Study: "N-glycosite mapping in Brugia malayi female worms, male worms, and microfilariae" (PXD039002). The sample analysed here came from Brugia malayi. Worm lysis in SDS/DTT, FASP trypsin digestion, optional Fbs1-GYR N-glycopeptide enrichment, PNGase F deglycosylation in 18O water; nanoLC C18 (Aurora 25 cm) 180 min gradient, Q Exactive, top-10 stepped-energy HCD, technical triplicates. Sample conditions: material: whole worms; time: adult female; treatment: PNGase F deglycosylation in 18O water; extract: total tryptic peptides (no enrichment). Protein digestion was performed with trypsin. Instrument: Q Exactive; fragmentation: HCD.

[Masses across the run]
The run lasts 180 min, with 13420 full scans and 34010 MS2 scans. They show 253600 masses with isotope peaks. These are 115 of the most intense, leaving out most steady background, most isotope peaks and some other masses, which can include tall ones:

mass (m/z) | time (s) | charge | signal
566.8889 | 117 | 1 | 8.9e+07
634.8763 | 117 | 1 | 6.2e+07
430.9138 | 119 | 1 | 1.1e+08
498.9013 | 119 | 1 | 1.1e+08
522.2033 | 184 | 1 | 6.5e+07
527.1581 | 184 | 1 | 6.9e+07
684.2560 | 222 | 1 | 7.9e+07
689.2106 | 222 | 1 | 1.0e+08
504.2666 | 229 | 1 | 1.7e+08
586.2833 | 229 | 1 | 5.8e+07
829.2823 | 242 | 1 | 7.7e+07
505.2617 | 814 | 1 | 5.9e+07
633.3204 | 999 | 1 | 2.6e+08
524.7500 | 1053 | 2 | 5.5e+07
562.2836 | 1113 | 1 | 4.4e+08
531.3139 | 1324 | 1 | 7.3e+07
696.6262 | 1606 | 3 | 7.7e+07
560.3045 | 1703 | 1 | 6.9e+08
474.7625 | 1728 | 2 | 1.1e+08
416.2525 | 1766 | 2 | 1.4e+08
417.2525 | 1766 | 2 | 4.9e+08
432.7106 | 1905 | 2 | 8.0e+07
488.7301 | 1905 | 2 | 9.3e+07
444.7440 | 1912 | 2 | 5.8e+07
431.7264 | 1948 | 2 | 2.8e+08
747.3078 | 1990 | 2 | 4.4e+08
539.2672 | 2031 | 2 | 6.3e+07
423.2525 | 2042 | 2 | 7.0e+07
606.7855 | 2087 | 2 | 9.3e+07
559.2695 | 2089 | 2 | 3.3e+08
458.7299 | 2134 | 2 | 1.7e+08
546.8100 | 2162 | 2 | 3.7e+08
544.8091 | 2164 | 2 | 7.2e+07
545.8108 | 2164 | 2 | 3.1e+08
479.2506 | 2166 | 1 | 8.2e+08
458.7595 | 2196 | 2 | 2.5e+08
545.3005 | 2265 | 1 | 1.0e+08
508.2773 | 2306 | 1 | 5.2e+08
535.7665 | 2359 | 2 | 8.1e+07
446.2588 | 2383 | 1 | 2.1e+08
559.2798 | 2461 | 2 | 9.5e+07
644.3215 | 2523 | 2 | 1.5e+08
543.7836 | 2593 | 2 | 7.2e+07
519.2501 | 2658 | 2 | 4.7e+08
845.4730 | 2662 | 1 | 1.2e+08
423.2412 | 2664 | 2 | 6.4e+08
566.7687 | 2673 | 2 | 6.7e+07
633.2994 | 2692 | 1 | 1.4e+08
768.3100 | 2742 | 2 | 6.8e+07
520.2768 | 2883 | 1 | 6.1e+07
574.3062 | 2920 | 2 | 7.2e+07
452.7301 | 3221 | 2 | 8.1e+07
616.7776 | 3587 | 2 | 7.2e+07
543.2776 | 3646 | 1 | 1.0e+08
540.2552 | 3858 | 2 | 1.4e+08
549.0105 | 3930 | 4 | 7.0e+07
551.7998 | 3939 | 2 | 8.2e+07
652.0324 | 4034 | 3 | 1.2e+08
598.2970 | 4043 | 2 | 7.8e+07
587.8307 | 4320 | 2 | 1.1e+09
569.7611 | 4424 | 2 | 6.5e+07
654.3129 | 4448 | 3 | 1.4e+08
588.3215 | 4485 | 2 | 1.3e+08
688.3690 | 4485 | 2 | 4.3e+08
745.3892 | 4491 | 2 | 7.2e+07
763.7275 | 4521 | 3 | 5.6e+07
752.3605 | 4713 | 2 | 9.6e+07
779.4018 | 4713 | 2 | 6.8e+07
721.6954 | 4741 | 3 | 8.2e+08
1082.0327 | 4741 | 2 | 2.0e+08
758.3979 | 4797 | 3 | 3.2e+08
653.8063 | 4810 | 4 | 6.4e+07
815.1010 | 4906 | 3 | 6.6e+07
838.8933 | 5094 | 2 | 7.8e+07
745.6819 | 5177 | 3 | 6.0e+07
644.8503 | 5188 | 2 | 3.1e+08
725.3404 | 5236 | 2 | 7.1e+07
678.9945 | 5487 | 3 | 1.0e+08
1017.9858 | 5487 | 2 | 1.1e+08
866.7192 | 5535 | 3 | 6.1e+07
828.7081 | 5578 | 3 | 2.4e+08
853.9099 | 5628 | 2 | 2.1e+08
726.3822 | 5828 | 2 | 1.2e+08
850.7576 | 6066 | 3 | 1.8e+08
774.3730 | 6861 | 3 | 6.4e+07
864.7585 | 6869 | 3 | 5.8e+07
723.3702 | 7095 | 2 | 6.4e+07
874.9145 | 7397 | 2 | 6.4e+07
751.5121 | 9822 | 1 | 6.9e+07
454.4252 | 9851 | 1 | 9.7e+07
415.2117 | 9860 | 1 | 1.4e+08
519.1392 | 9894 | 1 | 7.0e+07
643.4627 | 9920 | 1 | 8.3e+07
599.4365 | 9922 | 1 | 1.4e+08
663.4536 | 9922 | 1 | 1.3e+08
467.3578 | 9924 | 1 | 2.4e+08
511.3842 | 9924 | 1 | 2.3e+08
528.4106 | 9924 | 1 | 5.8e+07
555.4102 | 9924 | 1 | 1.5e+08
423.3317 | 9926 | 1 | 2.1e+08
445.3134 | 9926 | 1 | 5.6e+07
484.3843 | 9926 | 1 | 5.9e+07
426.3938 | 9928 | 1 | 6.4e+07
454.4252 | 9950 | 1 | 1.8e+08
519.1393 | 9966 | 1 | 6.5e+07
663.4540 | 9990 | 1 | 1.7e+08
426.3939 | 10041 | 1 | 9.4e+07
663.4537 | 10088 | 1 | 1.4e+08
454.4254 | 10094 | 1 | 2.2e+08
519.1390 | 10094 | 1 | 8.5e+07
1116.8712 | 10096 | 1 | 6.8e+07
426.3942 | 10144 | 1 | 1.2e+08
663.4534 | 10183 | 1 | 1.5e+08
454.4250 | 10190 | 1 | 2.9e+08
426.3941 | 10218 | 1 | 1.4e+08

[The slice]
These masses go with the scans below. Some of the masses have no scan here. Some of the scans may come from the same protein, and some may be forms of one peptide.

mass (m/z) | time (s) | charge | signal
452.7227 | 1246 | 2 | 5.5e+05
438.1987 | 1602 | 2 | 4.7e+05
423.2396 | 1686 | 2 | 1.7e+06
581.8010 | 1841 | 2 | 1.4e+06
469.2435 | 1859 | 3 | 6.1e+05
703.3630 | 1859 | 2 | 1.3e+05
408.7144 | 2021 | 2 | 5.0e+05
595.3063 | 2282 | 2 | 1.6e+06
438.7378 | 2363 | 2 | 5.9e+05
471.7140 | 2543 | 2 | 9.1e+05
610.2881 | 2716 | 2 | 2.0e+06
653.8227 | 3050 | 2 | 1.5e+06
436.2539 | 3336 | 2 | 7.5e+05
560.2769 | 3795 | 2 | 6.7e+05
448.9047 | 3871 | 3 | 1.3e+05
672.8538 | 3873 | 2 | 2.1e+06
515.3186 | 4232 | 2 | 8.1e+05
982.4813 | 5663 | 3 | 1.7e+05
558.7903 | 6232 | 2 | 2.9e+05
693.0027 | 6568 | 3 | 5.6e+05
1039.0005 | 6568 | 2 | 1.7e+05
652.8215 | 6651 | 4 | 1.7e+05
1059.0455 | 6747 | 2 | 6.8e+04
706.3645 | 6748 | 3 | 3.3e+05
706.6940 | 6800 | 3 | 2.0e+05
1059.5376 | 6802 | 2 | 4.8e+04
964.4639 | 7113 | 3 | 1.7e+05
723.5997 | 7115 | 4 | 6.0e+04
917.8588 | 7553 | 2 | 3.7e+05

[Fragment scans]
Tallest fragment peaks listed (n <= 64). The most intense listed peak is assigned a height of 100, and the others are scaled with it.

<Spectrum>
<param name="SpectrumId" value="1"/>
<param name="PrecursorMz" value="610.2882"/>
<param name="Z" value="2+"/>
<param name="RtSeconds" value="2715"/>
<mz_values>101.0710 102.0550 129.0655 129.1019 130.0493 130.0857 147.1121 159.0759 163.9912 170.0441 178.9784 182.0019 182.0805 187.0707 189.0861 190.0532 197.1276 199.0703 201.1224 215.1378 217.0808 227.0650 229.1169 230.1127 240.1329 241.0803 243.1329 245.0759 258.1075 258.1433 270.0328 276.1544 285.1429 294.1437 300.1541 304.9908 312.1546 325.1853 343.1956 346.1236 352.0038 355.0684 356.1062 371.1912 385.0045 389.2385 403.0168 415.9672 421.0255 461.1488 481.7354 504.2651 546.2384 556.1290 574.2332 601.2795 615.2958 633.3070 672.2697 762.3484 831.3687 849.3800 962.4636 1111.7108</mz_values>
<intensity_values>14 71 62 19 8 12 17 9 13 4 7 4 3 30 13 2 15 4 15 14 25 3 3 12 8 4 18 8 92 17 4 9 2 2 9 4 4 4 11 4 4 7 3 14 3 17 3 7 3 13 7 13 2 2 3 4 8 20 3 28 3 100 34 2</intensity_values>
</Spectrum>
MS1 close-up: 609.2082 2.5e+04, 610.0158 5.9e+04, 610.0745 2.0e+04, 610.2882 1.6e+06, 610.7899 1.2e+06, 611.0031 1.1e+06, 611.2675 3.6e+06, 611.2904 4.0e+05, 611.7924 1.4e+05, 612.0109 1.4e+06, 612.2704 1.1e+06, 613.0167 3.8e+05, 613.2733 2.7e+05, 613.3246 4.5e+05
Peak assignments: 147.1121 -> y1, 276.1544 -> y2, 389.2385 -> y3, 504.2651 -> y4, 633.3070 -> y5, 762.3484 -> y6, 849.3800 -> y7, 962.4636 -> y8, 481.7354 -> y8++, 129.0655 -> b2, 258.1075 -> b3, 371.1912 -> b4, 129.1019 -> y1-H2O, 130.0857 -> y1-NH3, 258.1433 -> y2-H2O, 615.2958 -> y5-H2O, 831.3687 -> y7-H2O, 101.0710 -> a2, 230.1127 -> a3, 343.1956 -> a4, 601.2795 -> p-H2O++, 159.0759 -> internal-GE-CO, 187.0707 -> internal-GE, 189.0861 -> internal-SE-CO, 199.0703 -> internal-SE-H2O, 201.1224 -> internal-LS, 215.1378 -> internal-EL-CO, 217.0808 -> internal-SE, 227.0650 -> internal-ED-H2O, 229.1169 -> internal-DL, 243.1329 -> internal-EL, 245.0759 -> internal-ED, 300.1541 -> internal-GEL, 346.1236 -> internal-SEE, 461.1488 -> internal-SEED, 102.0550 -> immonium E
Sequence: AGELSEEDLEK
Conf.: 0.99
From: Small ribosomal subunit protein uS13 (Bma-rps-18, A0A1I9FZM2)

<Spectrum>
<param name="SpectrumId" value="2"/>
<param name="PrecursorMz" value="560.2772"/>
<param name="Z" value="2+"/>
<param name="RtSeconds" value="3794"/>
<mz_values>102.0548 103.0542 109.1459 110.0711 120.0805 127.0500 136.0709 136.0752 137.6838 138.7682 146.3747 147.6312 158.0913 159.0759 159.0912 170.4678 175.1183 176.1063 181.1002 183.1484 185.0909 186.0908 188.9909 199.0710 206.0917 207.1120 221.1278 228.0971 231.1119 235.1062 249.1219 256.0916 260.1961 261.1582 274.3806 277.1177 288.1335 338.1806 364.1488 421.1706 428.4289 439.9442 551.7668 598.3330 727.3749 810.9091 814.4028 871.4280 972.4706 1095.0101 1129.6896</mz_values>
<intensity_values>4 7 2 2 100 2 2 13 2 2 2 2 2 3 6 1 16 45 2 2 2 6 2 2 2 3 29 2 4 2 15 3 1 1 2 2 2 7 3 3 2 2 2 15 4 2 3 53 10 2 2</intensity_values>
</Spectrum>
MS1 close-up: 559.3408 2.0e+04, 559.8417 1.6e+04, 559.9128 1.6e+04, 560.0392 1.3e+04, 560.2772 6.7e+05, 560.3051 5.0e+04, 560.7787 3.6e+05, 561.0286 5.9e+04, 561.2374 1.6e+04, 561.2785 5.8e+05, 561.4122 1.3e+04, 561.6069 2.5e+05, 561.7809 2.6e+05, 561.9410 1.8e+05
Peak assignments: 175.1183 -> y1, 338.1806 -> y2, 598.3330 -> y4, 727.3749 -> y5, 814.4028 -> y6, 871.4280 -> y7, 972.4706 -> y8, 249.1219 -> b2, 158.0913 -> y1-NH3, 231.1119 -> b2-H2O, 288.1335 -> b3-H2O, 221.1278 -> a2, 551.7668 -> p-NH3++, 159.0759 -> internal-TG, 261.1582 -> internal-FI, 277.1177 -> internal-EF, 364.1488 -> internal-SEF, 421.1706 -> internal-GSEF, 102.0548 -> immonium E, 120.0805 -> immonium F, 136.0752 -> immonium Y
Sequence: FTGSEFIYR
Conf.: 0.99
From: BMA-UCR-1 (bma-ucr-1, A0A0K0JET7)

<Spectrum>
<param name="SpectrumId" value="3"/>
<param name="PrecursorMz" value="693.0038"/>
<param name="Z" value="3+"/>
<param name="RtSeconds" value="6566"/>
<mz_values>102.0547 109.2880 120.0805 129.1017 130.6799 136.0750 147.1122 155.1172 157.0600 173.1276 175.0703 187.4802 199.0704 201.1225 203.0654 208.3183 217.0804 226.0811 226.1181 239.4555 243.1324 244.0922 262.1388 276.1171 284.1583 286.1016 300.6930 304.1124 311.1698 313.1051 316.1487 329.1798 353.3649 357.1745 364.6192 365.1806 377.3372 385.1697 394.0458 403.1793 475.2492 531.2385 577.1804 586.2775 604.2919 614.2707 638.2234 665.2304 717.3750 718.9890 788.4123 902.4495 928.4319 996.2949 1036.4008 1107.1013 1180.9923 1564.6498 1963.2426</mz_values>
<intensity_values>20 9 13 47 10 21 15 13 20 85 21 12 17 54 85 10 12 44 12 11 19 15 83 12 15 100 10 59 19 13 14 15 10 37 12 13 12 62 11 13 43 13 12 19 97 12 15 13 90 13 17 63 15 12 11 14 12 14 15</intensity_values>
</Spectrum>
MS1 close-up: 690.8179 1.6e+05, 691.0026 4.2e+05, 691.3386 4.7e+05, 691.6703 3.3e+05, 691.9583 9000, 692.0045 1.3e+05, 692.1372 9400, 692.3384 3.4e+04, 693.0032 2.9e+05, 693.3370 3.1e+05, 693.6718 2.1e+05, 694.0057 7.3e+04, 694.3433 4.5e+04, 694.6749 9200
Peak assignments: 147.1122 -> y1, 262.1388 -> y2, 475.2492 -> y4, 604.2919 -> y5, 717.3750 -> y6, 788.4123 -> y7, 902.4495 -> y8, 203.0654 -> b2, 304.1124 -> b3, 403.1793 -> b4, 531.2385 -> b5, 129.1017 -> y1-H2O, 586.2775 -> y5-H2O, 286.1016 -> b3-H2O, 385.1697 -> b4-H2O, 175.0703 -> a2, 276.1171 -> a3, 173.1276 -> internal-TV-CO, 199.0704 -> internal-DT-H2O, 201.1225 -> internal-TV, 217.0804 -> internal-DT, 226.0811 -> internal-EN-H2O, 243.1324 -> internal-LE, 244.0922 -> internal-EN, 311.1698 -> internal-TVQ-H2O, 316.1487 -> internal-DTV, 329.1798 -> internal-TVQ, 357.1745 -> internal-LEN, 102.0547 -> immonium E
Sequence: SDTVQSLSDLENAIENVDK
Conf.: 0.99
From: BMA-UCR-1 (bma-ucr-1, A0A0K0JET7)

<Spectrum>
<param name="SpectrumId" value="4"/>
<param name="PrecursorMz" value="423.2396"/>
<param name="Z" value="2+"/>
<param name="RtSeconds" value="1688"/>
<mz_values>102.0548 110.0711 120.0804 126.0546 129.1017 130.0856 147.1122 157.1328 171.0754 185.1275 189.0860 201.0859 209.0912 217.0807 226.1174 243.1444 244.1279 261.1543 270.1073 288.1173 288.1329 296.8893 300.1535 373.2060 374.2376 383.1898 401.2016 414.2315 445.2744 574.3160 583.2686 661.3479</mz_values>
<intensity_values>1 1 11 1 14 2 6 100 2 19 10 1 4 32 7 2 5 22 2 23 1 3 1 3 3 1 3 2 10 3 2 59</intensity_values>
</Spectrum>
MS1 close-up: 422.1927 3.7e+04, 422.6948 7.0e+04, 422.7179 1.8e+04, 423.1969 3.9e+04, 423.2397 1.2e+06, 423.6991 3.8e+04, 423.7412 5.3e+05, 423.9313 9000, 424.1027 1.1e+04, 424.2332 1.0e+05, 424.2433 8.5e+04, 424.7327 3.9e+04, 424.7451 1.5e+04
Peak assignments: 147.1122 -> y1, 261.1543 -> y2, 374.2376 -> y3, 445.2744 -> y4, 574.3160 -> y5, 661.3479 -> y6, 185.1275 -> b2, 401.2016 -> b4, 129.1017 -> y1-H2O, 130.0856 -> y1-NH3, 243.1444 -> y2-H2O, 244.1279 -> y2-NH3, 383.1898 -> b4-H2O, 157.1328 -> a2, 373.2060 -> a4, 414.2315 -> p-H2O++, 189.0860 -> internal-SE-CO, 201.0859 -> internal-EA, 217.0807 -> internal-SE, 270.1073 -> internal-SEA-H2O, 288.1173 -> internal-SEA, 102.0548 -> immonium E
Sequence: AISEAINK
Conf.: 0.99
From: BMA-UCR-1 (bma-ucr-1, A0A0K0JET7)

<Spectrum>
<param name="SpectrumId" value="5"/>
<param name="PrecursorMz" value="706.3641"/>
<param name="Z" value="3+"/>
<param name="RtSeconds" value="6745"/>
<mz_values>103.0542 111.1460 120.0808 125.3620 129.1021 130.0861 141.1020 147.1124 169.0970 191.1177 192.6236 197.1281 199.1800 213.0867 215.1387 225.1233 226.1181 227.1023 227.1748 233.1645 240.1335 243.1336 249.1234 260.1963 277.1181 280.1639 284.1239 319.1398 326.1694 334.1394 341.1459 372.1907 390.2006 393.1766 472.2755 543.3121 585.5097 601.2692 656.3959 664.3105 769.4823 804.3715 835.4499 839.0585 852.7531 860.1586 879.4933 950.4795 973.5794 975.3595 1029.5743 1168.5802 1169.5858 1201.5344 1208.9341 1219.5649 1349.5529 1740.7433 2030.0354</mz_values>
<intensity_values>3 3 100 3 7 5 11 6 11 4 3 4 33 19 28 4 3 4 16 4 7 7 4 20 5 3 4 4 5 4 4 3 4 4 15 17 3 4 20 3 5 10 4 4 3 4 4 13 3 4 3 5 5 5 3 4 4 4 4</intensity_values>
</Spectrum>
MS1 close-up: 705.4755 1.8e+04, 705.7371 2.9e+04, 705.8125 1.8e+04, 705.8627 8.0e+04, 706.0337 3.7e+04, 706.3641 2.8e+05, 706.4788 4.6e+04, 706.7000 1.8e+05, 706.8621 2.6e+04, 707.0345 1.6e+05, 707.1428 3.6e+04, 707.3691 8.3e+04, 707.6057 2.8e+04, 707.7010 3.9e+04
Peak assignments: 147.1124 -> y1, 260.1963 -> y2, 472.2755 -> y4, 543.3121 -> y5, 656.3959 -> y6, 769.4823 -> y7, 227.1748 -> b2, 804.3715 -> b7, 1201.5344 -> b11, 129.1021 -> y1-H2O, 130.0861 -> y1-NH3, 199.1800 -> a2, 141.1020 -> internal-AP-CO, 169.0970 -> internal-AP, 213.0867 -> internal-DP, 227.1023 -> internal-PE, 249.1234 -> internal-FE-CO, 277.1181 -> internal-FE, 284.1239 -> internal-ADP, 319.1398 -> internal-NGF, 326.1694 -> internal-PDL, 341.1459 -> internal-PEN, 372.1907 -> internal-IFE-H2O, 390.2006 -> internal-IFE, 120.0808 -> immonium F
Sequence: IIFEDADPENGFILAPDLK
Conf.: 0.99
From: m7GpppX diphosphatase (Bma-dcs-1, A0A4E9EZT7)

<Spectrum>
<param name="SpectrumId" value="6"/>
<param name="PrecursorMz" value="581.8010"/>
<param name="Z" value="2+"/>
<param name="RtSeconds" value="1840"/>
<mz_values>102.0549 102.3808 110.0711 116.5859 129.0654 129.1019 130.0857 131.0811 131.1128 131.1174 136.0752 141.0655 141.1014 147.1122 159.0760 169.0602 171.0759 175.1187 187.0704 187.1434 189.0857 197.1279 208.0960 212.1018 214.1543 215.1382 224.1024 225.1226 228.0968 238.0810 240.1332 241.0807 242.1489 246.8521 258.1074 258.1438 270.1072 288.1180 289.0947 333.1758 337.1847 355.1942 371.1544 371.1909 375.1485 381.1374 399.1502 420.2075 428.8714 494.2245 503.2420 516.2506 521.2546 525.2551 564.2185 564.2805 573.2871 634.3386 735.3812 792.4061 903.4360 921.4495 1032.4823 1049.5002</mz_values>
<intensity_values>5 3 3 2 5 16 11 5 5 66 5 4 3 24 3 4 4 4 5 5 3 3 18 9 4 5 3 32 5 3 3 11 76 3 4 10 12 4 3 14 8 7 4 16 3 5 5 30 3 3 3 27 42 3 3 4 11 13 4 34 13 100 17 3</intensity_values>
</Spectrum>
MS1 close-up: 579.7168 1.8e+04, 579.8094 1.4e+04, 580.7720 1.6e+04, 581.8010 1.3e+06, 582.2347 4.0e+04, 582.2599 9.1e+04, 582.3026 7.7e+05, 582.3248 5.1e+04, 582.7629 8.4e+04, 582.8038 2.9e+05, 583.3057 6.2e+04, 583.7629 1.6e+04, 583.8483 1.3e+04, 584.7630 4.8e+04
Peak assignments: 147.1122 -> y1, 333.1758 -> y3, 420.2075 -> y4, 521.2546 -> y5, 634.3386 -> y6, 735.3812 -> y7, 792.4061 -> y8, 921.4495 -> y9, 1049.5002 -> y10, 525.2551 -> y10++, 242.1489 -> b2, 371.1909 -> b3, 129.1019 -> y1-H2O, 130.0857 -> y1-NH3, 258.1438 -> y2-H2O, 503.2420 -> y5-H2O, 903.4360 -> y9-H2O, 1032.4823 -> y10-NH3, 516.2506 -> y10-H2O++, 225.1226 -> b2-NH3, 214.1543 -> a2, 573.2871 -> p-NH3++, 131.0811 -> internal-GT-CO, 141.0655 -> internal-GT-H2O, 159.0760 -> internal-GT, 169.0602 -> internal-EG-H2O, 171.0759 -> internal-TS-H2O, 187.0704 -> internal-EG, 187.1434 -> internal-TI-CO, 189.0857 -> internal-TS, 197.1279 -> internal-TI-H2O, 215.1382 -> internal-TI, 258.1074 -> internal-QE, 270.1072 -> internal-EGT-H2O, 288.1180 -> internal-EGT, 375.1485 -> internal-TSGE, 102.0549 -> immonium E
Sequence: LQEGTITSGEK
Conf.: 0.99
From: ATP synthase subunit gamma (Bm13860, A0A1I9GD19)

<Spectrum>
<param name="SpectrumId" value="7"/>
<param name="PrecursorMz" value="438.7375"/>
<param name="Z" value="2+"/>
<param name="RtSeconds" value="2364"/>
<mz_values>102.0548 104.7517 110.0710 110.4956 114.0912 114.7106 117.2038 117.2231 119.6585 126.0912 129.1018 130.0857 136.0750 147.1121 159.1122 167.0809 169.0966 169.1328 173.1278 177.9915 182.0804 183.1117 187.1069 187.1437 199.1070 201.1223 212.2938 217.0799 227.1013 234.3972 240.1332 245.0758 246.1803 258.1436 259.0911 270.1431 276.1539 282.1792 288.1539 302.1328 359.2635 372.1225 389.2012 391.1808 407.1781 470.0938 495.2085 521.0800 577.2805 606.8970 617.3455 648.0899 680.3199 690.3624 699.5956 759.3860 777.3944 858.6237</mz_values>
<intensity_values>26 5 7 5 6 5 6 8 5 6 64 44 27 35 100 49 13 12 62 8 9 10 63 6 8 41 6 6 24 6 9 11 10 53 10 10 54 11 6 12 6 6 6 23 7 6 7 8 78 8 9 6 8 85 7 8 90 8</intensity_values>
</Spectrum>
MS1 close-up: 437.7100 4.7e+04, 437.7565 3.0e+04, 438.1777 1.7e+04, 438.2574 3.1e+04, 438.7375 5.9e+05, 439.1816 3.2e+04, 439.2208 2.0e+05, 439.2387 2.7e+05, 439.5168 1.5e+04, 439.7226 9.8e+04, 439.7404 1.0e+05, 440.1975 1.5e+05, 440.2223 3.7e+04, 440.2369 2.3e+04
Peak assignments: 147.1121 -> y1, 276.1539 -> y2, 391.1808 -> y3, 577.2805 -> y5, 690.3624 -> y6, 777.3944 -> y7, 389.2012 -> y7++, 187.1069 -> b2, 129.1018 -> y1-H2O, 130.0857 -> y1-NH3, 258.1436 -> y2-H2O, 759.3860 -> y7-H2O, 169.0966 -> b2-H2O, 282.1792 -> b3-H2O, 159.1122 -> a2, 173.1278 -> internal-SL-CO, 183.1117 -> internal-SL-H2O, 201.1223 -> internal-SL, 217.0799 -> internal-DE-CO, 245.0758 -> internal-DE, 270.1431 -> internal-SLS-H2O, 288.1539 -> internal-SLS, 302.1328 -> internal-SVD, 102.0548 -> immonium E
Sequence: VSLSVDEK
Conf.: 0.99
From: BMA-ACIN-1, isoform a (bma-acin-1, A0A1I9G7E2)

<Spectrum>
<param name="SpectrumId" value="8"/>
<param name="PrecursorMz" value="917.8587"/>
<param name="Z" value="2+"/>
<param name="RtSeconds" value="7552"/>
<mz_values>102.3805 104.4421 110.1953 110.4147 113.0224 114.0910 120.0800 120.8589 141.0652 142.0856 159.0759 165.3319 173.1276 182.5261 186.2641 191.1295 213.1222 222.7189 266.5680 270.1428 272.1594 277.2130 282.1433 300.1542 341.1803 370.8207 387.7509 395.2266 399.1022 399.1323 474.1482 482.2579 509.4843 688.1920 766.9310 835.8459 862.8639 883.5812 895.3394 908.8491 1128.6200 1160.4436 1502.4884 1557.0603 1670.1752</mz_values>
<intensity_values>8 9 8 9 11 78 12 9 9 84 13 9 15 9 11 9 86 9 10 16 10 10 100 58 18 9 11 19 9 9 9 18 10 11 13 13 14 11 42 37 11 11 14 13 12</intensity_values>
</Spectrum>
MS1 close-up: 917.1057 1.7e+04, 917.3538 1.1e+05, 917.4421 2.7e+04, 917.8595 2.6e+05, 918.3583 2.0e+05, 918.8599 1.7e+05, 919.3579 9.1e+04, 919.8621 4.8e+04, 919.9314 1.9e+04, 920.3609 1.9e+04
Peak assignments: -
Sequence: unknown

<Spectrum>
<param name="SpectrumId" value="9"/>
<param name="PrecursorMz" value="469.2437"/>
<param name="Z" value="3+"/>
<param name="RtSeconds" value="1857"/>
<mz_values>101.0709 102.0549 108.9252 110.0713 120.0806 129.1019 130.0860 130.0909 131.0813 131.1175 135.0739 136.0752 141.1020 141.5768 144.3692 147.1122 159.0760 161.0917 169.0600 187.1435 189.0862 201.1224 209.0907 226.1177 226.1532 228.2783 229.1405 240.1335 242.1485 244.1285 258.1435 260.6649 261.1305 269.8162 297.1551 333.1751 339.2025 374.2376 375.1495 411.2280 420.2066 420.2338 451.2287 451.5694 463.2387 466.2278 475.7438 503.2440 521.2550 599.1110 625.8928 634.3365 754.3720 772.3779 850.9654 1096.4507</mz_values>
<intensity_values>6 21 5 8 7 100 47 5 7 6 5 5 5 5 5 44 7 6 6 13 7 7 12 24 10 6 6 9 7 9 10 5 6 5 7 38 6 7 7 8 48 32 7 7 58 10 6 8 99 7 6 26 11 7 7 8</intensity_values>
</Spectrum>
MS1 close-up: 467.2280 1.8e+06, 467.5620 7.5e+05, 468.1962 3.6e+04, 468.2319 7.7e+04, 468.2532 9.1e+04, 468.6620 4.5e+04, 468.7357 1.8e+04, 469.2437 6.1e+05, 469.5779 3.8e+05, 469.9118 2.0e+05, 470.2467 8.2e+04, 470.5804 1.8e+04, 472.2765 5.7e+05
Compared with scan 6, the neutral mass is about 243.12 Da heavier. Shared peaks include scan 6's y1, y3, y4, y5 and y6.
Peak assignments: 147.1122 -> y1, 333.1751 -> y3, 420.2066 -> y4, 521.2550 -> y5, 261.1305 -> y5++, 634.3365 -> y6, 244.1285 -> b2, 772.3779 -> b7, 129.1019 -> y1-H2O, 130.0860 -> y1-NH3, 258.1435 -> y2-H2O, 503.2440 -> y5-H2O, 226.1177 -> b2-H2O, 339.2025 -> b3-H2O, 754.3720 -> b7-H2O, 463.2387 -> p-H2O+++, 131.0813 -> internal-GT-CO, 159.0760 -> internal-GT, 161.0917 -> internal-TS-CO, 189.0862 -> internal-TS, 242.1485 -> internal-LQ, 375.1495 -> internal-TSGE, 101.0709 -> immonium Q, 102.0549 -> immonium E
Sequence: DKLQEGTITSGEK
Conf.: 0.98
From: ATP synthase subunit gamma (Bm13860, A0A1I9GD19)

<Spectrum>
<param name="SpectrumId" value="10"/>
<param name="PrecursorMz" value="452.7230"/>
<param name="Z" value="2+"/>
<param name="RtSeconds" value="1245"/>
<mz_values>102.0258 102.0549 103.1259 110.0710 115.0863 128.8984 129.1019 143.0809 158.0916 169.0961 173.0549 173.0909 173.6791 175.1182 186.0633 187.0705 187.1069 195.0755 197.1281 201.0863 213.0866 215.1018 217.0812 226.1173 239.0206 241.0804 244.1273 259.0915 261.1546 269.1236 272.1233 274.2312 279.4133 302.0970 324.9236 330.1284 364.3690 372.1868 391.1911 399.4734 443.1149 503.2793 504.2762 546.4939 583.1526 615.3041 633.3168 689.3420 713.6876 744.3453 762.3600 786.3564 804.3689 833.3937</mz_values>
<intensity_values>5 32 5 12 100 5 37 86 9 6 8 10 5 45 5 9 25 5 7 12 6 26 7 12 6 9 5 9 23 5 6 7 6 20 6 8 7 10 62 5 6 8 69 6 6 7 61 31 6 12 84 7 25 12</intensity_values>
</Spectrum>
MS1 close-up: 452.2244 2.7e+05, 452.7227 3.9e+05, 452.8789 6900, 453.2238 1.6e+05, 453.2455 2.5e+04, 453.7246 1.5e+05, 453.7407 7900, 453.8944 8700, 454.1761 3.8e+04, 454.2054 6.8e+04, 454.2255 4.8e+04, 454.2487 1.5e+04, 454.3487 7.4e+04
Peak assignments: 175.1182 -> y1, 391.1911 -> y3, 504.2762 -> y4, 633.3168 -> y5, 762.3600 -> y6, 833.3937 -> y7, 143.0809 -> b2, 272.1233 -> b3, 158.0916 -> y1-NH3, 615.3041 -> y5-H2O, 744.3453 -> y6-H2O, 115.0863 -> a2, 244.1273 -> a3, 173.0909 -> internal-AE-CO, 201.0863 -> internal-AE, 217.0812 -> internal-SE, 241.0804 -> internal-EE-H2O, 259.0915 -> internal-EE, 330.1284 -> internal-AEE, 102.0549 -> immonium E
Sequence: AAEEISER
Conf.: 0.99
From: BMA-ACIN-1, isoform a (bma-acin-1, A0A1I9G7E2)

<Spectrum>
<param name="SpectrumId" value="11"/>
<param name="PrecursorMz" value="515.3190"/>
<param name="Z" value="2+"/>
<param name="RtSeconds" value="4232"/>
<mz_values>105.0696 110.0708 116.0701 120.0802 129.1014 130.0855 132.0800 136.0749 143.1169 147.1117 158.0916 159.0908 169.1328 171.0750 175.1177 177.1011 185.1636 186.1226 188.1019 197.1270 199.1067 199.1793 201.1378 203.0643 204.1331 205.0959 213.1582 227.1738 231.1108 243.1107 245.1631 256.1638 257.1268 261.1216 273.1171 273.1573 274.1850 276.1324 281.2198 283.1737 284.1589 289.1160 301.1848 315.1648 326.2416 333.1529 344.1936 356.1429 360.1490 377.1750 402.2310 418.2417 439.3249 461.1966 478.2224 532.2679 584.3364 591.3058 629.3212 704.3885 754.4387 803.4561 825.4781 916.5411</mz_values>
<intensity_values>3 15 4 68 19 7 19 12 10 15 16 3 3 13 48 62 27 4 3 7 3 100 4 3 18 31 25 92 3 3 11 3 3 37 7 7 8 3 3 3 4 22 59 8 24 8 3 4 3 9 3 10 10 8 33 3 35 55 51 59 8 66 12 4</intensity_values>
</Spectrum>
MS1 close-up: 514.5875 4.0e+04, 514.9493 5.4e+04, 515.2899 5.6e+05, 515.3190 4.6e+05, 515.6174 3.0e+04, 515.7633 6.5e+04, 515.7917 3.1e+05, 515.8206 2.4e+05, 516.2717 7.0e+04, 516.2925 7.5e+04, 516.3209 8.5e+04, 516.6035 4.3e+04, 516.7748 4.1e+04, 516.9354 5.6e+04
Peak assignments: 175.1177 -> y1, 377.1750 -> y3, 478.2224 -> y4, 591.3058 -> y5, 704.3885 -> y6, 803.4561 -> y7, 402.2310 -> y7++, 916.5411 -> y8, 227.1738 -> b2, 326.2416 -> b3, 439.3249 -> b4, 158.0916 -> y1-NH3, 273.1171 -> y2-NH3, 360.1490 -> y3-NH3, 461.1966 -> y4-NH3, 199.1793 -> a2, 185.1636 -> internal-LV-CO, 203.0643 -> internal-SD, 213.1582 -> internal-LV
Sequence: LLVLITSDR
Conf.: 0.99
From: ATP synthase subunit gamma (Bm13860, A0A1I9GD19)

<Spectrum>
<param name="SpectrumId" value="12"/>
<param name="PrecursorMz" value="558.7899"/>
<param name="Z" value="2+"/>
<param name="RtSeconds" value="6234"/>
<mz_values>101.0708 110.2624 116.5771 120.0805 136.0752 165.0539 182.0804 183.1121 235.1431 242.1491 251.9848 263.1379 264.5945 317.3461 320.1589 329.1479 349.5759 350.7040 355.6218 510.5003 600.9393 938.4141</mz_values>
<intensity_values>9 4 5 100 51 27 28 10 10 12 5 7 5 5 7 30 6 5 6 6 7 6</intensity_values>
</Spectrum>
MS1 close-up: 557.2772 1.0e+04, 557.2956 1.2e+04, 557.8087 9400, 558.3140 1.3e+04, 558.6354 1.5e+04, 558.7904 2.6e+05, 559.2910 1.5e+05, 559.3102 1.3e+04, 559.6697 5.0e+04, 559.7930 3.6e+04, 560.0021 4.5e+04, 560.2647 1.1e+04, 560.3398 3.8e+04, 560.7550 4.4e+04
Peak assignments: 182.0804 -> y1, 329.1479 -> y2, 263.1379 -> b2, 320.1589 -> b3, 235.1431 -> a2, 242.1491 -> internal-LQ, 101.0708 -> immonium Q, 120.0805 -> immonium F, 136.0752 -> immonium Y
Sequence: VYGVGALQFY
Conf.: 0.70
From: ATP synthase subunit gamma (Bm13860, A0A1I9GD19), if the peptide is right

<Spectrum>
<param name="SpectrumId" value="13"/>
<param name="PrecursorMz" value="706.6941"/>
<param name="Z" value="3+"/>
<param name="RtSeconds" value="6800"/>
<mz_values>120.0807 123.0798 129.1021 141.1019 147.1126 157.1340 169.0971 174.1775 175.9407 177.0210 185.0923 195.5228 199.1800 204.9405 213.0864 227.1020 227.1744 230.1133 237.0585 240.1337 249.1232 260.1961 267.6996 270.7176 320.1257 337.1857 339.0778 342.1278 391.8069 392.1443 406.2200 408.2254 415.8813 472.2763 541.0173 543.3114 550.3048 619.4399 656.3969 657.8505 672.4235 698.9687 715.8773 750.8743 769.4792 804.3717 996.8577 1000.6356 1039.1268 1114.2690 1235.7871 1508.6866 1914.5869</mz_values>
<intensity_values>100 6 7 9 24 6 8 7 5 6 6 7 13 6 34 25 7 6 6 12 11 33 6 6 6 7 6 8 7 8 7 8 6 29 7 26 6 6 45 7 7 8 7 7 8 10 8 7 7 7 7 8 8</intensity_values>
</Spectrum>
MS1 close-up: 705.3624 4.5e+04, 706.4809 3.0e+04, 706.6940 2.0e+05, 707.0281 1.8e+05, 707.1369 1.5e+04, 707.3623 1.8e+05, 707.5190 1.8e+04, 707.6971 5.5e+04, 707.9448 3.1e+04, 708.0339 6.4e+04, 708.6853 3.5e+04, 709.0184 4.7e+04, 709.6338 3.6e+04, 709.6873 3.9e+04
Against scan 5, the neutral mass is about 0.99 Da heavier. Shared peaks include that scan's b2, b7, y1, y2, y4, y5, y6 and y7.
Peak assignments: 147.1126 -> y1, 260.1961 -> y2, 472.2763 -> y4, 543.3114 -> y5, 656.3969 -> y6, 769.4792 -> y7, 657.8505 -> y12++, 750.8743 -> y14++, 227.1744 -> b2, 804.3717 -> b7, 129.1021 -> y1-H2O, 199.1800 -> a2, 141.1019 -> internal-AP-CO, 169.0971 -> internal-AP, 185.0923 -> internal-DP-CO, 213.0864 -> internal-DP, 227.1020 -> internal-PE, 320.1257 -> internal-N(deam)GF, 342.1278 -> internal-DPE, 392.1443 -> internal-FED, 120.0807 -> immonium F
Sequence: IIFEDADPEN(deam)GFILAPDLK
Conf.: 0.90
From: m7GpppX diphosphatase (Bma-dcs-1, A0A4E9EZT7)

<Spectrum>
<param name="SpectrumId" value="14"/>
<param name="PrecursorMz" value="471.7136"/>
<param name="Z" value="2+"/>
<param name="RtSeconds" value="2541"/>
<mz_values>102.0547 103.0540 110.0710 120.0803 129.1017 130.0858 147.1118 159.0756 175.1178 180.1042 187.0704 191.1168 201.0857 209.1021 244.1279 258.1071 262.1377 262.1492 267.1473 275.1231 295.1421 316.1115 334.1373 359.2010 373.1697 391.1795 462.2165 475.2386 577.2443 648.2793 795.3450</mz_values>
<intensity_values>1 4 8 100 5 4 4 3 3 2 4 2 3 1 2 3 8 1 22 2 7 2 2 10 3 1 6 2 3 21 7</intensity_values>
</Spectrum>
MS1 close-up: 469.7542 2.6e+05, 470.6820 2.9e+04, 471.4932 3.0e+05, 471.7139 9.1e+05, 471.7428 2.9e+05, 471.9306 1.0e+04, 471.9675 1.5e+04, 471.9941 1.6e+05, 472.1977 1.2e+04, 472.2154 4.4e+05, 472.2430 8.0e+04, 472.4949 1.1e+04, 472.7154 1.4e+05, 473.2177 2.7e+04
Peak assignments: 147.1118 -> y1, 262.1377 -> y2, 391.1795 -> y3, 462.2165 -> y4, 577.2443 -> y5, 648.2793 -> y6, 795.3450 -> y7, 295.1421 -> b2, 129.1017 -> y1-H2O, 130.0858 -> y1-NH3, 244.1279 -> y2-H2O, 373.1697 -> y3-H2O, 267.1473 -> a2, 159.0756 -> internal-AD-CO, 187.0704 -> internal-AD, 201.0857 -> internal-AE, 258.1071 -> internal-ADA, 316.1115 -> internal-DAE, 334.1373 -> internal-FAD, 102.0547 -> immonium E, 120.0803 -> immonium F
Sequence: FFADAEDK
Conf.: 0.99
From: Cytochrome c oxidase subunit 5A, mitochondrial (Bma-cox-5A, A0A0H5SBT3)

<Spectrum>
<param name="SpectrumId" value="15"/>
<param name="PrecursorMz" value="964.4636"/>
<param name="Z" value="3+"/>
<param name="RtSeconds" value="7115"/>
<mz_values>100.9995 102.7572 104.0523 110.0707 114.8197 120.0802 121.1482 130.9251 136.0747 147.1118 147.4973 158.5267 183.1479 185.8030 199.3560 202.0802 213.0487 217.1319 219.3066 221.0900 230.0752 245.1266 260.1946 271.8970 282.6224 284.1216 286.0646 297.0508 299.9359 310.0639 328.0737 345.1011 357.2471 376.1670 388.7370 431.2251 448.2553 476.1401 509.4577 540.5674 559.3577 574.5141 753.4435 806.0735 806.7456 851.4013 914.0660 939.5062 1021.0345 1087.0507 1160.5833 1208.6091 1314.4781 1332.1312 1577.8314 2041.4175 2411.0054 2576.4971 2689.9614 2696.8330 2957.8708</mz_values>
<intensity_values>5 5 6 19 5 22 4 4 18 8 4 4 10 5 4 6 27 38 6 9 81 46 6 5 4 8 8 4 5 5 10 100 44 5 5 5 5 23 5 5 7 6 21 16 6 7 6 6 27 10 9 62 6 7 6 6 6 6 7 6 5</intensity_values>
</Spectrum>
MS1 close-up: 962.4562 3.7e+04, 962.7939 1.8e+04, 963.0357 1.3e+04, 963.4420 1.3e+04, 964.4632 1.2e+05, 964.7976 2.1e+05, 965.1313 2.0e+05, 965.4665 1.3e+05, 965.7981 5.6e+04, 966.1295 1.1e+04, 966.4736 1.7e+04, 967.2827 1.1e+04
Peak assignments: 147.1118 -> y1, 260.1946 -> y2, 357.2471 -> y3, 753.4435 -> y7, 939.5062 -> y19++, 1021.0345 -> y20++, 1208.6091 -> y23++, 230.0752 -> b2, 345.1011 -> b3, 476.1401 -> b4, 213.0487 -> b2-NH3, 328.0737 -> b3-NH3, 202.0802 -> a2, 217.1319 -> internal-PF-CO, 221.0900 -> internal-YG, 245.1266 -> internal-PF, 284.1216 -> internal-PDA, 376.1670 -> internal-MPF, 104.0523 -> immonium M, 110.0707 -> immonium H, 120.0802 -> immonium F, 136.0747 -> immonium Y
Sequence: NDDMPFMYGALAVEGVGFSHPDAIPLK
Conf.: 0.90
From: BMA-UCR-1 (bma-ucr-1, A0A0K0JET7)

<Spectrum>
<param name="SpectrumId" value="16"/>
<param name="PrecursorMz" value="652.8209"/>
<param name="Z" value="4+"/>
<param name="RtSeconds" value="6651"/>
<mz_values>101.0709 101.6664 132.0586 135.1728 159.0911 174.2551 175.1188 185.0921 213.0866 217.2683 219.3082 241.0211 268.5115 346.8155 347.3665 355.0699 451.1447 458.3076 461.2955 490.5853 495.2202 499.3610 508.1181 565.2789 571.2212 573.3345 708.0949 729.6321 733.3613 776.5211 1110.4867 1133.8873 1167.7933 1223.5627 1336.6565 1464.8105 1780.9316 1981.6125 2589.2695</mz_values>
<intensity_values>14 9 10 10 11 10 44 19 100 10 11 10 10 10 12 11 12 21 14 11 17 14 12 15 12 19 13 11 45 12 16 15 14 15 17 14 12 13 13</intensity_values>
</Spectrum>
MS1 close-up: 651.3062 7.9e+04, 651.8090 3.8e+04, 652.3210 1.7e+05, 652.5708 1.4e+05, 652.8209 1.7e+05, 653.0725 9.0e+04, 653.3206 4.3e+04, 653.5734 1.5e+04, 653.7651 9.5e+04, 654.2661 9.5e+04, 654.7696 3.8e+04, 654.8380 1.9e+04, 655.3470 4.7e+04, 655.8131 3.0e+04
Peak assignments: 175.1188 -> y1, 458.3076 -> y4, 573.3345 -> y5, 733.3613 -> y6, 1110.4867 -> b10, 1223.5627 -> b11, 1336.6565 -> b12, 101.0709 -> a2, 495.2202 -> internal-DLHE
Sequence: GAMQDLHELDIIPDPDIC(cam)DAVLR isolated at M+2
Conf.: 0.90
From: Cytochrome c oxidase subunit 5A, mitochondrial (Bma-cox-5A, A0A0H5SBT3)

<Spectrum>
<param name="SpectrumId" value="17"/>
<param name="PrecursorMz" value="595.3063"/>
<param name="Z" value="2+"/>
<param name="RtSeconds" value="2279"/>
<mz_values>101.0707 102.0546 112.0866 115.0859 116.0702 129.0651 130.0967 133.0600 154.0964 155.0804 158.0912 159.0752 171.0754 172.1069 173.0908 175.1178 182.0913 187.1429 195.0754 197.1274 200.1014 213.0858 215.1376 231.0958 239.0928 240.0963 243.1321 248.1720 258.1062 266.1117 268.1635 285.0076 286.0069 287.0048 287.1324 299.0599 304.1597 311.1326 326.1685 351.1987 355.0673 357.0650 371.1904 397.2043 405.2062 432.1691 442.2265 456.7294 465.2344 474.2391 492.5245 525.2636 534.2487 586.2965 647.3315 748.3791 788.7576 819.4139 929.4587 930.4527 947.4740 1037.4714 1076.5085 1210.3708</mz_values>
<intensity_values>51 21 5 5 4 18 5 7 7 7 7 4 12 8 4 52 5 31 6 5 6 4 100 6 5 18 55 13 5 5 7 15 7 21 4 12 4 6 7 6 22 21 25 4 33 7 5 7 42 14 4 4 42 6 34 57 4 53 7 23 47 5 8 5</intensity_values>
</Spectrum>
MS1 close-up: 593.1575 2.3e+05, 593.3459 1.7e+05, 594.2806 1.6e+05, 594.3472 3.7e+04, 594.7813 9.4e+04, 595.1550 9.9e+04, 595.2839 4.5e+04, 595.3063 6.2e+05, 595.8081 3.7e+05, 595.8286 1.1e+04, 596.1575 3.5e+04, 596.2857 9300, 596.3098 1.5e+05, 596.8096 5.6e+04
Peak assignments: 175.1178 -> y1, 304.1597 -> y2, 405.2062 -> y3, 534.2487 -> y4, 647.3315 -> y5, 748.3791 -> y6, 819.4139 -> y7, 947.4740 -> y8, 474.2391 -> y8++, 1076.5085 -> y9, 243.1321 -> b2, 371.1904 -> b3, 442.2265 -> b4, 158.0912 -> y1-NH3, 287.1324 -> y2-NH3, 929.4587 -> y8-H2O, 930.4527 -> y8-NH3, 465.2344 -> y8-H2O++, 525.2636 -> b5-H2O, 215.1376 -> a2, 586.2965 -> p-H2O++, 155.0804 -> internal-AT-H2O, 172.1069 -> internal-QA-CO, 173.0908 -> internal-AT, 200.1014 -> internal-QA, 213.0858 -> internal-ET-H2O, 231.0958 -> internal-ET, 240.0963 -> internal-EQ-H2O, 258.1062 -> internal-EQ, 101.0707 -> immonium Q, 102.0546 -> immonium E, 112.0866 -> immonium R-NH3
Sequence: LEQATLETER
Conf.: 0.99
From: BMA-UCR-1 (bma-ucr-1, A0A0K0JET7)

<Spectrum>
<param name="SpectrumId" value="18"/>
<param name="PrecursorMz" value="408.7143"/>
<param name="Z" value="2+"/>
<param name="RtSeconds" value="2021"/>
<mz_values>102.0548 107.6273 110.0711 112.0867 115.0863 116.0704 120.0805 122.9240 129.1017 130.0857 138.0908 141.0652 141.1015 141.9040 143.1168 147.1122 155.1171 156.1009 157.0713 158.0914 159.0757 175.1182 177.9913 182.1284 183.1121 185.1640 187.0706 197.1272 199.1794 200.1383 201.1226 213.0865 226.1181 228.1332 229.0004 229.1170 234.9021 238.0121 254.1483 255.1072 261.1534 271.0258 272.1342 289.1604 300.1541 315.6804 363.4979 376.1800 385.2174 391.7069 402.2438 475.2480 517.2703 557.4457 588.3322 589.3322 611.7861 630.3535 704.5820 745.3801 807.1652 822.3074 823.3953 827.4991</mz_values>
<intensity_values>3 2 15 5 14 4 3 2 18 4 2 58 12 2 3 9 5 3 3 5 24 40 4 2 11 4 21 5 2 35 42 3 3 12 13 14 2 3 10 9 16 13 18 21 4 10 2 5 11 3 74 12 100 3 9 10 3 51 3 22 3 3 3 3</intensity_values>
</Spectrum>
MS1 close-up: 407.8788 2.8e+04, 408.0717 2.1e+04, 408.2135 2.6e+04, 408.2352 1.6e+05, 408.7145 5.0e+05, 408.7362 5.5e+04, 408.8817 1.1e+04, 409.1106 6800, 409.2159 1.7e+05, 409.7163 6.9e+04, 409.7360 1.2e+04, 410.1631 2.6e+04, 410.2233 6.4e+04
Peak assignments: 175.1182 -> y1, 289.1604 -> y2, 402.2438 -> y3, 517.2703 -> y4, 630.3535 -> y5, 315.6804 -> y5++, 745.3801 -> y6, 187.0706 -> b2, 300.1541 -> b3, 158.0914 -> y1-NH3, 272.1342 -> y2-NH3, 385.2174 -> y3-NH3, 159.0757 -> a2, 200.1383 -> internal-IN-CO, 201.1226 -> internal-DI-CO, 228.1332 -> internal-IN, 229.1170 -> internal-DI, 112.0867 -> immonium R-NH3
Sequence: ADIDINR
Conf.: 0.99
From: Small ribosomal subunit protein uS13 (Bma-rps-18, A0A1I9FZM2)

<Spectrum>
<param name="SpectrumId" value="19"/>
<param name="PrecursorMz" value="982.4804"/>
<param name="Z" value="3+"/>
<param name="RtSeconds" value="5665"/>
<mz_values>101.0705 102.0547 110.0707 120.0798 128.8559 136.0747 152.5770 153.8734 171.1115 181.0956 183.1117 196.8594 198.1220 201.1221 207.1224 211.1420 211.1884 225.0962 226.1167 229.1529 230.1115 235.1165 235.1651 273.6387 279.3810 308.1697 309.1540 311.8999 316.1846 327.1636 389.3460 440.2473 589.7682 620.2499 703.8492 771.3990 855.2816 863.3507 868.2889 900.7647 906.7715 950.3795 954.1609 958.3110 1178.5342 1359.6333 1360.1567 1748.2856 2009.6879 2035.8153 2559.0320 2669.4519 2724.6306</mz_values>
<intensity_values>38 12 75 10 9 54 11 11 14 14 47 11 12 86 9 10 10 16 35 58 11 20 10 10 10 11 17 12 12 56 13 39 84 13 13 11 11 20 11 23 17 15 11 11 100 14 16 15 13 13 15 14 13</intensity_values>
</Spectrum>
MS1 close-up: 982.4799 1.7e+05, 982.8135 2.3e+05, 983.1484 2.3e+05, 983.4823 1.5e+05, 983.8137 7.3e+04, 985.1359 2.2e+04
Peak assignments: -
Sequence: unidentified

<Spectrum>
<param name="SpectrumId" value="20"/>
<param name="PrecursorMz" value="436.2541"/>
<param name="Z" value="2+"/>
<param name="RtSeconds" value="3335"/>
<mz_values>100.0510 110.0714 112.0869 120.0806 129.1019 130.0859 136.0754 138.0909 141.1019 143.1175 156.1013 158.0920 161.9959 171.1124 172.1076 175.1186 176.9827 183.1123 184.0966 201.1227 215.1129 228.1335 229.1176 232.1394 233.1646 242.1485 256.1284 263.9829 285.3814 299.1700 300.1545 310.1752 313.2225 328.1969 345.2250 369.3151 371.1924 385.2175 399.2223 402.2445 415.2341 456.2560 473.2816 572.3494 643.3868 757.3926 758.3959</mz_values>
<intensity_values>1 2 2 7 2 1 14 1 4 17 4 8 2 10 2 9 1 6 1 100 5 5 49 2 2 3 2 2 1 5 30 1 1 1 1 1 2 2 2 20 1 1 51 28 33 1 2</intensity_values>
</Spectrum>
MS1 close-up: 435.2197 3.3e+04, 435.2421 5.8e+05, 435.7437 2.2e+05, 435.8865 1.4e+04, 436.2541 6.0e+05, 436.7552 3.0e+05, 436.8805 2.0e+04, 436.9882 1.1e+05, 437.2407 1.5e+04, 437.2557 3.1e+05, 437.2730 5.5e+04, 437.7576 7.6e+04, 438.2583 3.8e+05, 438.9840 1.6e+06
Peak assignments: 175.1186 -> y1, 232.1394 -> y2, 345.2250 -> y3, 402.2445 -> y4, 473.2816 -> y5, 572.3494 -> y6, 643.3868 -> y7, 229.1176 -> b2, 300.1545 -> b3, 399.2223 -> b4, 158.0920 -> y1-NH3, 215.1129 -> y2-NH3, 328.1969 -> y3-NH3, 385.2175 -> y4-NH3, 456.2560 -> y5-NH3, 201.1227 -> a2, 143.1175 -> internal-AV-CO, 171.1124 -> internal-AV, 228.1335 -> internal-VAG, 242.1485 -> internal-AVA, 299.1700 -> internal-AVAG, 112.0869 -> immonium R-NH3
Sequence: DLAVAGIGR
Conf.: 0.99
From: BMA-UCR-1 (bma-ucr-1, A0A0K0JET7)

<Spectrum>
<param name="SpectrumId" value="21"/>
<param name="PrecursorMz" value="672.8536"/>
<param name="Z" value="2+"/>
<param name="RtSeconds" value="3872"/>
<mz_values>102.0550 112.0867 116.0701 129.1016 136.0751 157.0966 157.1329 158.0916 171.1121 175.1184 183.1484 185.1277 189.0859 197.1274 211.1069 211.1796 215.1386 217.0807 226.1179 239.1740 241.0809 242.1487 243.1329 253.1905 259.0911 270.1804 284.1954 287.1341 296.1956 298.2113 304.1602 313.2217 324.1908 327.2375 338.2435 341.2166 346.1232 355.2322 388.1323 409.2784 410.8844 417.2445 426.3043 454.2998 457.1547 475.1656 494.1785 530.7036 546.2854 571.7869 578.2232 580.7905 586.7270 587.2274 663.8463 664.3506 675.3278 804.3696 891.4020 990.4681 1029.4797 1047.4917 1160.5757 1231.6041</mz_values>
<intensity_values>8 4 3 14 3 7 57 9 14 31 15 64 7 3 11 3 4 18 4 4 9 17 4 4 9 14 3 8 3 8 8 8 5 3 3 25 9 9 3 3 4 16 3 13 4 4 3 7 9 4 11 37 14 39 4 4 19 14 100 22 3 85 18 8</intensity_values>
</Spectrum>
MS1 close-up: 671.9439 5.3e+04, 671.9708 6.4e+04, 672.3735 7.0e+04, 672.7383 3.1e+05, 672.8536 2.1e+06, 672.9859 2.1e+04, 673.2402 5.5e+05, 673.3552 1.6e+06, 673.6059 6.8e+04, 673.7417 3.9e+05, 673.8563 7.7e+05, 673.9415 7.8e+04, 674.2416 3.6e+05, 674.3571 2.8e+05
Peak assignments: 175.1184 -> y1, 304.1602 -> y2, 417.2445 -> y3, 546.2854 -> y4, 675.3278 -> y5, 804.3696 -> y6, 891.4020 -> y7, 990.4681 -> y8, 1047.4917 -> y9, 1160.5757 -> y10, 580.7905 -> y10++, 1231.6041 -> y11, 185.1277 -> b2, 298.2113 -> b3, 355.2322 -> b4, 454.2998 -> b5, 158.0916 -> y1-NH3, 287.1341 -> y2-NH3, 1029.4797 -> y9-H2O, 571.7869 -> y10-H2O++, 157.1329 -> a2, 327.2375 -> a4, 426.3043 -> a5, 663.8463 -> p-H2O++, 129.1016 -> internal-GV-CO, 157.0966 -> internal-GV, 171.1121 -> internal-IG, 189.0859 -> internal-SE-CO, 215.1386 -> internal-EI-CO, 217.0807 -> internal-SE, 241.0809 -> internal-EE-H2O, 242.1487 -> internal-AIG, 243.1329 -> internal-EI, 259.0911 -> internal-EE, 270.1804 -> internal-IGV, 341.2166 -> internal-AIGV, 346.1232 -> internal-SEE, 388.1323 -> internal-EEE, 475.1656 -> internal-SEEE, 102.0550 -> immonium E, 112.0867 -> immonium R-NH3, 664.3506 -> p-H2O++ isotope
Sequence: LAIGVSEEEIER
Conf.: 0.99
From: BMA-UCR-1 (bma-ucr-1, A0A0K0JET7)

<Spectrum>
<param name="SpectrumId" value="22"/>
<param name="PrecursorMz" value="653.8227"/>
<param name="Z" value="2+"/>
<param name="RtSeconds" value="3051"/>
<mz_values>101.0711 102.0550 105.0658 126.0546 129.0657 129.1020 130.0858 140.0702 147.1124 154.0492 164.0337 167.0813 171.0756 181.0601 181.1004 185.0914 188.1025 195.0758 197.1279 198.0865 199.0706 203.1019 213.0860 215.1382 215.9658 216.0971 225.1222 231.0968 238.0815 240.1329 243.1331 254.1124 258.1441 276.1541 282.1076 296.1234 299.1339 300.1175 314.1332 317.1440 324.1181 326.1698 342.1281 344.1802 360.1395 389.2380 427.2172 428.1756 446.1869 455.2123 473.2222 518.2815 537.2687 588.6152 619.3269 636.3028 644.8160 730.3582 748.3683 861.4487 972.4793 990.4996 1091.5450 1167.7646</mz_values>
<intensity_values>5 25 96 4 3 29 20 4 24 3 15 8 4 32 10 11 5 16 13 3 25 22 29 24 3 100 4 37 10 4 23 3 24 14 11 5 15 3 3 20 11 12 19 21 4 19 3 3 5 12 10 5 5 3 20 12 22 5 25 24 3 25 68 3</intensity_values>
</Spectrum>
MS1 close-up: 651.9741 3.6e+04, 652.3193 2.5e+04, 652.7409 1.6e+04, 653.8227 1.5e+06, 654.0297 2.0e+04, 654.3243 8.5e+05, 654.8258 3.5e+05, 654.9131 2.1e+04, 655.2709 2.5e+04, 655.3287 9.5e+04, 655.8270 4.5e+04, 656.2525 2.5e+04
Peak assignments: 147.1124 -> y1, 276.1541 -> y2, 389.2380 -> y3, 518.2815 -> y4, 619.3269 -> y5, 748.3683 -> y6, 861.4487 -> y7, 990.4996 -> y8, 1091.5450 -> y9, 216.0971 -> b2, 317.1440 -> b3, 446.1869 -> b4, 129.1020 -> y1-H2O, 130.0858 -> y1-NH3, 258.1441 -> y2-H2O, 730.3582 -> y6-H2O, 972.4793 -> y8-H2O, 537.2687 -> y9-H2O++, 198.0865 -> b2-H2O, 199.0706 -> b2-NH3, 299.1339 -> b3-H2O, 300.1175 -> b3-NH3, 428.1756 -> b4-H2O, 188.1025 -> a2, 644.8160 -> p-H2O++, 203.1019 -> internal-TE-CO, 213.0860 -> internal-TE-H2O, 215.1382 -> internal-EL-CO, 225.1222 -> internal-EL-H2O, 231.0968 -> internal-TE, 243.1331 -> internal-EL, 326.1698 -> internal-TEL-H2O, 342.1281 -> internal-ETE-H2O, 344.1802 -> internal-TEL, 360.1395 -> internal-ETE, 473.2222 -> internal-TELE, 101.0711 -> immonium Q, 102.0550 -> immonium E
Sequence: SQTELETELEK
Conf.: 0.99
From: BMA-UCR-1 (bma-ucr-1, A0A0K0JET7)

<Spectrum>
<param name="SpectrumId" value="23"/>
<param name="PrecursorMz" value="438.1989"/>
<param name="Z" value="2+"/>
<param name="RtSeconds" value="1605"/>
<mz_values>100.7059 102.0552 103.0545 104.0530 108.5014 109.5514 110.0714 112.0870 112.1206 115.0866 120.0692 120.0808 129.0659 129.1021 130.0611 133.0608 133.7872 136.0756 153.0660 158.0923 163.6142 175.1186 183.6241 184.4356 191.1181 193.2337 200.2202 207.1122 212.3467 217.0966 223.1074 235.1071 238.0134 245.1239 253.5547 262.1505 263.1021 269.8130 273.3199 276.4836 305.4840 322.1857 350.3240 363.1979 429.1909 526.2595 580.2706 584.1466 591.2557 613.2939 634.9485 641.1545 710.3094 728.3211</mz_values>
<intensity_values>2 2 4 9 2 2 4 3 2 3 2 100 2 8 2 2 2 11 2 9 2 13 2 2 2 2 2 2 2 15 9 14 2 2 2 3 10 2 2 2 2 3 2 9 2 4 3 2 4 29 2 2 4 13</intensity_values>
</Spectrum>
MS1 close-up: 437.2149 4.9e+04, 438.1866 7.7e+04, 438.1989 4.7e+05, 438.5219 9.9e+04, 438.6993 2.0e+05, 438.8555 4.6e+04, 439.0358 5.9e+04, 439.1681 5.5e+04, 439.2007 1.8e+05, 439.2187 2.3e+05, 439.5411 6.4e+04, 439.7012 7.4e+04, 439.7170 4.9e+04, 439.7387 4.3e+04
Peak assignments: 175.1186 -> y1, 262.1505 -> y2, 363.1979 -> y3, 526.2595 -> y4, 613.2939 -> y5, 728.3211 -> y6, 263.1021 -> b2, 158.0923 -> y1-NH3, 245.1239 -> y2-NH3, 710.3094 -> y6-H2O, 235.1071 -> a2, 429.1909 -> p-H2O++, 112.0870 -> immonium R-NH3, 120.0808 -> immonium F, 136.0756 -> immonium Y
Sequence: FDSYTSR
Conf.: 0.99
From: BMA-UCR-1 (bma-ucr-1, A0A0K0JET7)

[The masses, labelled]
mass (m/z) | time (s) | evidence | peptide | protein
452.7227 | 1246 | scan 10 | AAEEISER | bma-acin-1
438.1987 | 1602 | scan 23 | FDSYTSR | bma-ucr-1
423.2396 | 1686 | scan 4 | AISEAINK | bma-ucr-1
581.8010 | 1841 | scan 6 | LQEGTITSGEK | ATP synthase subunit gamma (A0A1I9GD19)
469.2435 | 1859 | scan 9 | DKLQEGTITSGEK | ATP synthase subunit gamma (A0A1I9GD19)
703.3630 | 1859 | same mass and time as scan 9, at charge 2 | DKLQEGTITSGEK | ATP synthase subunit gamma (A0A1I9GD19)
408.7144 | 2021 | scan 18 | ADIDINR | Bma-rps-18
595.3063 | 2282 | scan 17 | LEQATLETER | bma-ucr-1
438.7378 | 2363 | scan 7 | VSLSVDEK | bma-acin-1
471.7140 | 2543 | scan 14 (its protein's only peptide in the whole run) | FFADAEDK | Bma-cox-5A (rests on one peptide)
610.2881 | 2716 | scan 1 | AGELSEEDLEK | Bma-rps-18
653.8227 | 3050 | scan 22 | SQTELETELEK | bma-ucr-1
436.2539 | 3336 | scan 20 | DLAVAGIGR | bma-ucr-1
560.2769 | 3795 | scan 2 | FTGSEFIYR | bma-ucr-1
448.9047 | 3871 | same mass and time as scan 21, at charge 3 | LAIGVSEEEIER | bma-ucr-1
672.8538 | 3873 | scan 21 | LAIGVSEEEIER | bma-ucr-1
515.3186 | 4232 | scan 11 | LLVLITSDR | ATP synthase subunit gamma (A0A1I9GD19)
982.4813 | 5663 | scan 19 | unlabelled | -
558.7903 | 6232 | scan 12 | VYGVGALQFY (uncertain) | ATP synthase subunit gamma (A0A1I9GD19), if the peptide is right
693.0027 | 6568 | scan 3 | SDTVQSLSDLENAIENVDK | bma-ucr-1
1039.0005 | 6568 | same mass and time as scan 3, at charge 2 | SDTVQSLSDLENAIENVDK | bma-ucr-1
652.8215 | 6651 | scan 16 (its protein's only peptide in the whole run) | GAMQDLHELDIIPDPDIC(cam)DAVLR isolated at M+2 | Bma-cox-5A (rests on one peptide)
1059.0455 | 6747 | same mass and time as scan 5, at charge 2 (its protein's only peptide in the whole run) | IIFEDADPENGFILAPDLK | Bma-dcs-1 (rests on one peptide)
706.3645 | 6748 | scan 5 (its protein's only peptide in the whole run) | IIFEDADPENGFILAPDLK | Bma-dcs-1 (rests on one peptide)
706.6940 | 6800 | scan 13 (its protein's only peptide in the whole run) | IIFEDADPEN(deam)GFILAPDLK | Bma-dcs-1 (rests on one peptide)
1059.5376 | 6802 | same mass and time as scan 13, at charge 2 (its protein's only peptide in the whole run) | IIFEDADPEN(deam)GFILAPDLK | Bma-dcs-1 (rests on one peptide)
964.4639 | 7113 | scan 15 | NDDMPFMYGALAVEGVGFSHPDAIPLK | bma-ucr-1
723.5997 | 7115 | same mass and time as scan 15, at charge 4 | NDDMPFMYGALAVEGVGFSHPDAIPLK | bma-ucr-1
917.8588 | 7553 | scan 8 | unlabelled | -

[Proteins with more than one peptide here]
- Scans 1 and 18: 2 peptides of Small ribosomal subunit protein uS13 (Bma-rps-18, A0A1I9FZM2). These scans cover residues 64-70 and 72-82 of its 170 residues.
- Scans 2, 3, 4, 15, 17, 20, 21, 22 and 23: 9 peptides of BMA-UCR-1 (bma-ucr-1, A0A0K0JET7). These scans cover residues 99-109, 114-120, 150-159, 263-298, 375-386, 416-434, 436-443 and 449-457 of its 476 residues.
- Scans 6, 9 and 11: 3 peptides of ATP synthase subunit gamma (Bm13860, A0A1I9GD19). These scans cover residues 88-100 and 104-112 of its 308 residues. Scan 12 may belong here too.
- Scans 7 and 10: 2 peptides of BMA-ACIN-1, isoform a (bma-acin-1, A0A1I9G7E2). These scans cover residues 409-416 and 587-594 of its 778 residues.
- Scans 14 and 16: 2 peptides of Cytochrome c oxidase subunit 5A, mitochondrial (Bma-cox-5A, A0A0H5SBT3). These scans cover residues 32-39 and 61-83 of its 167 residues.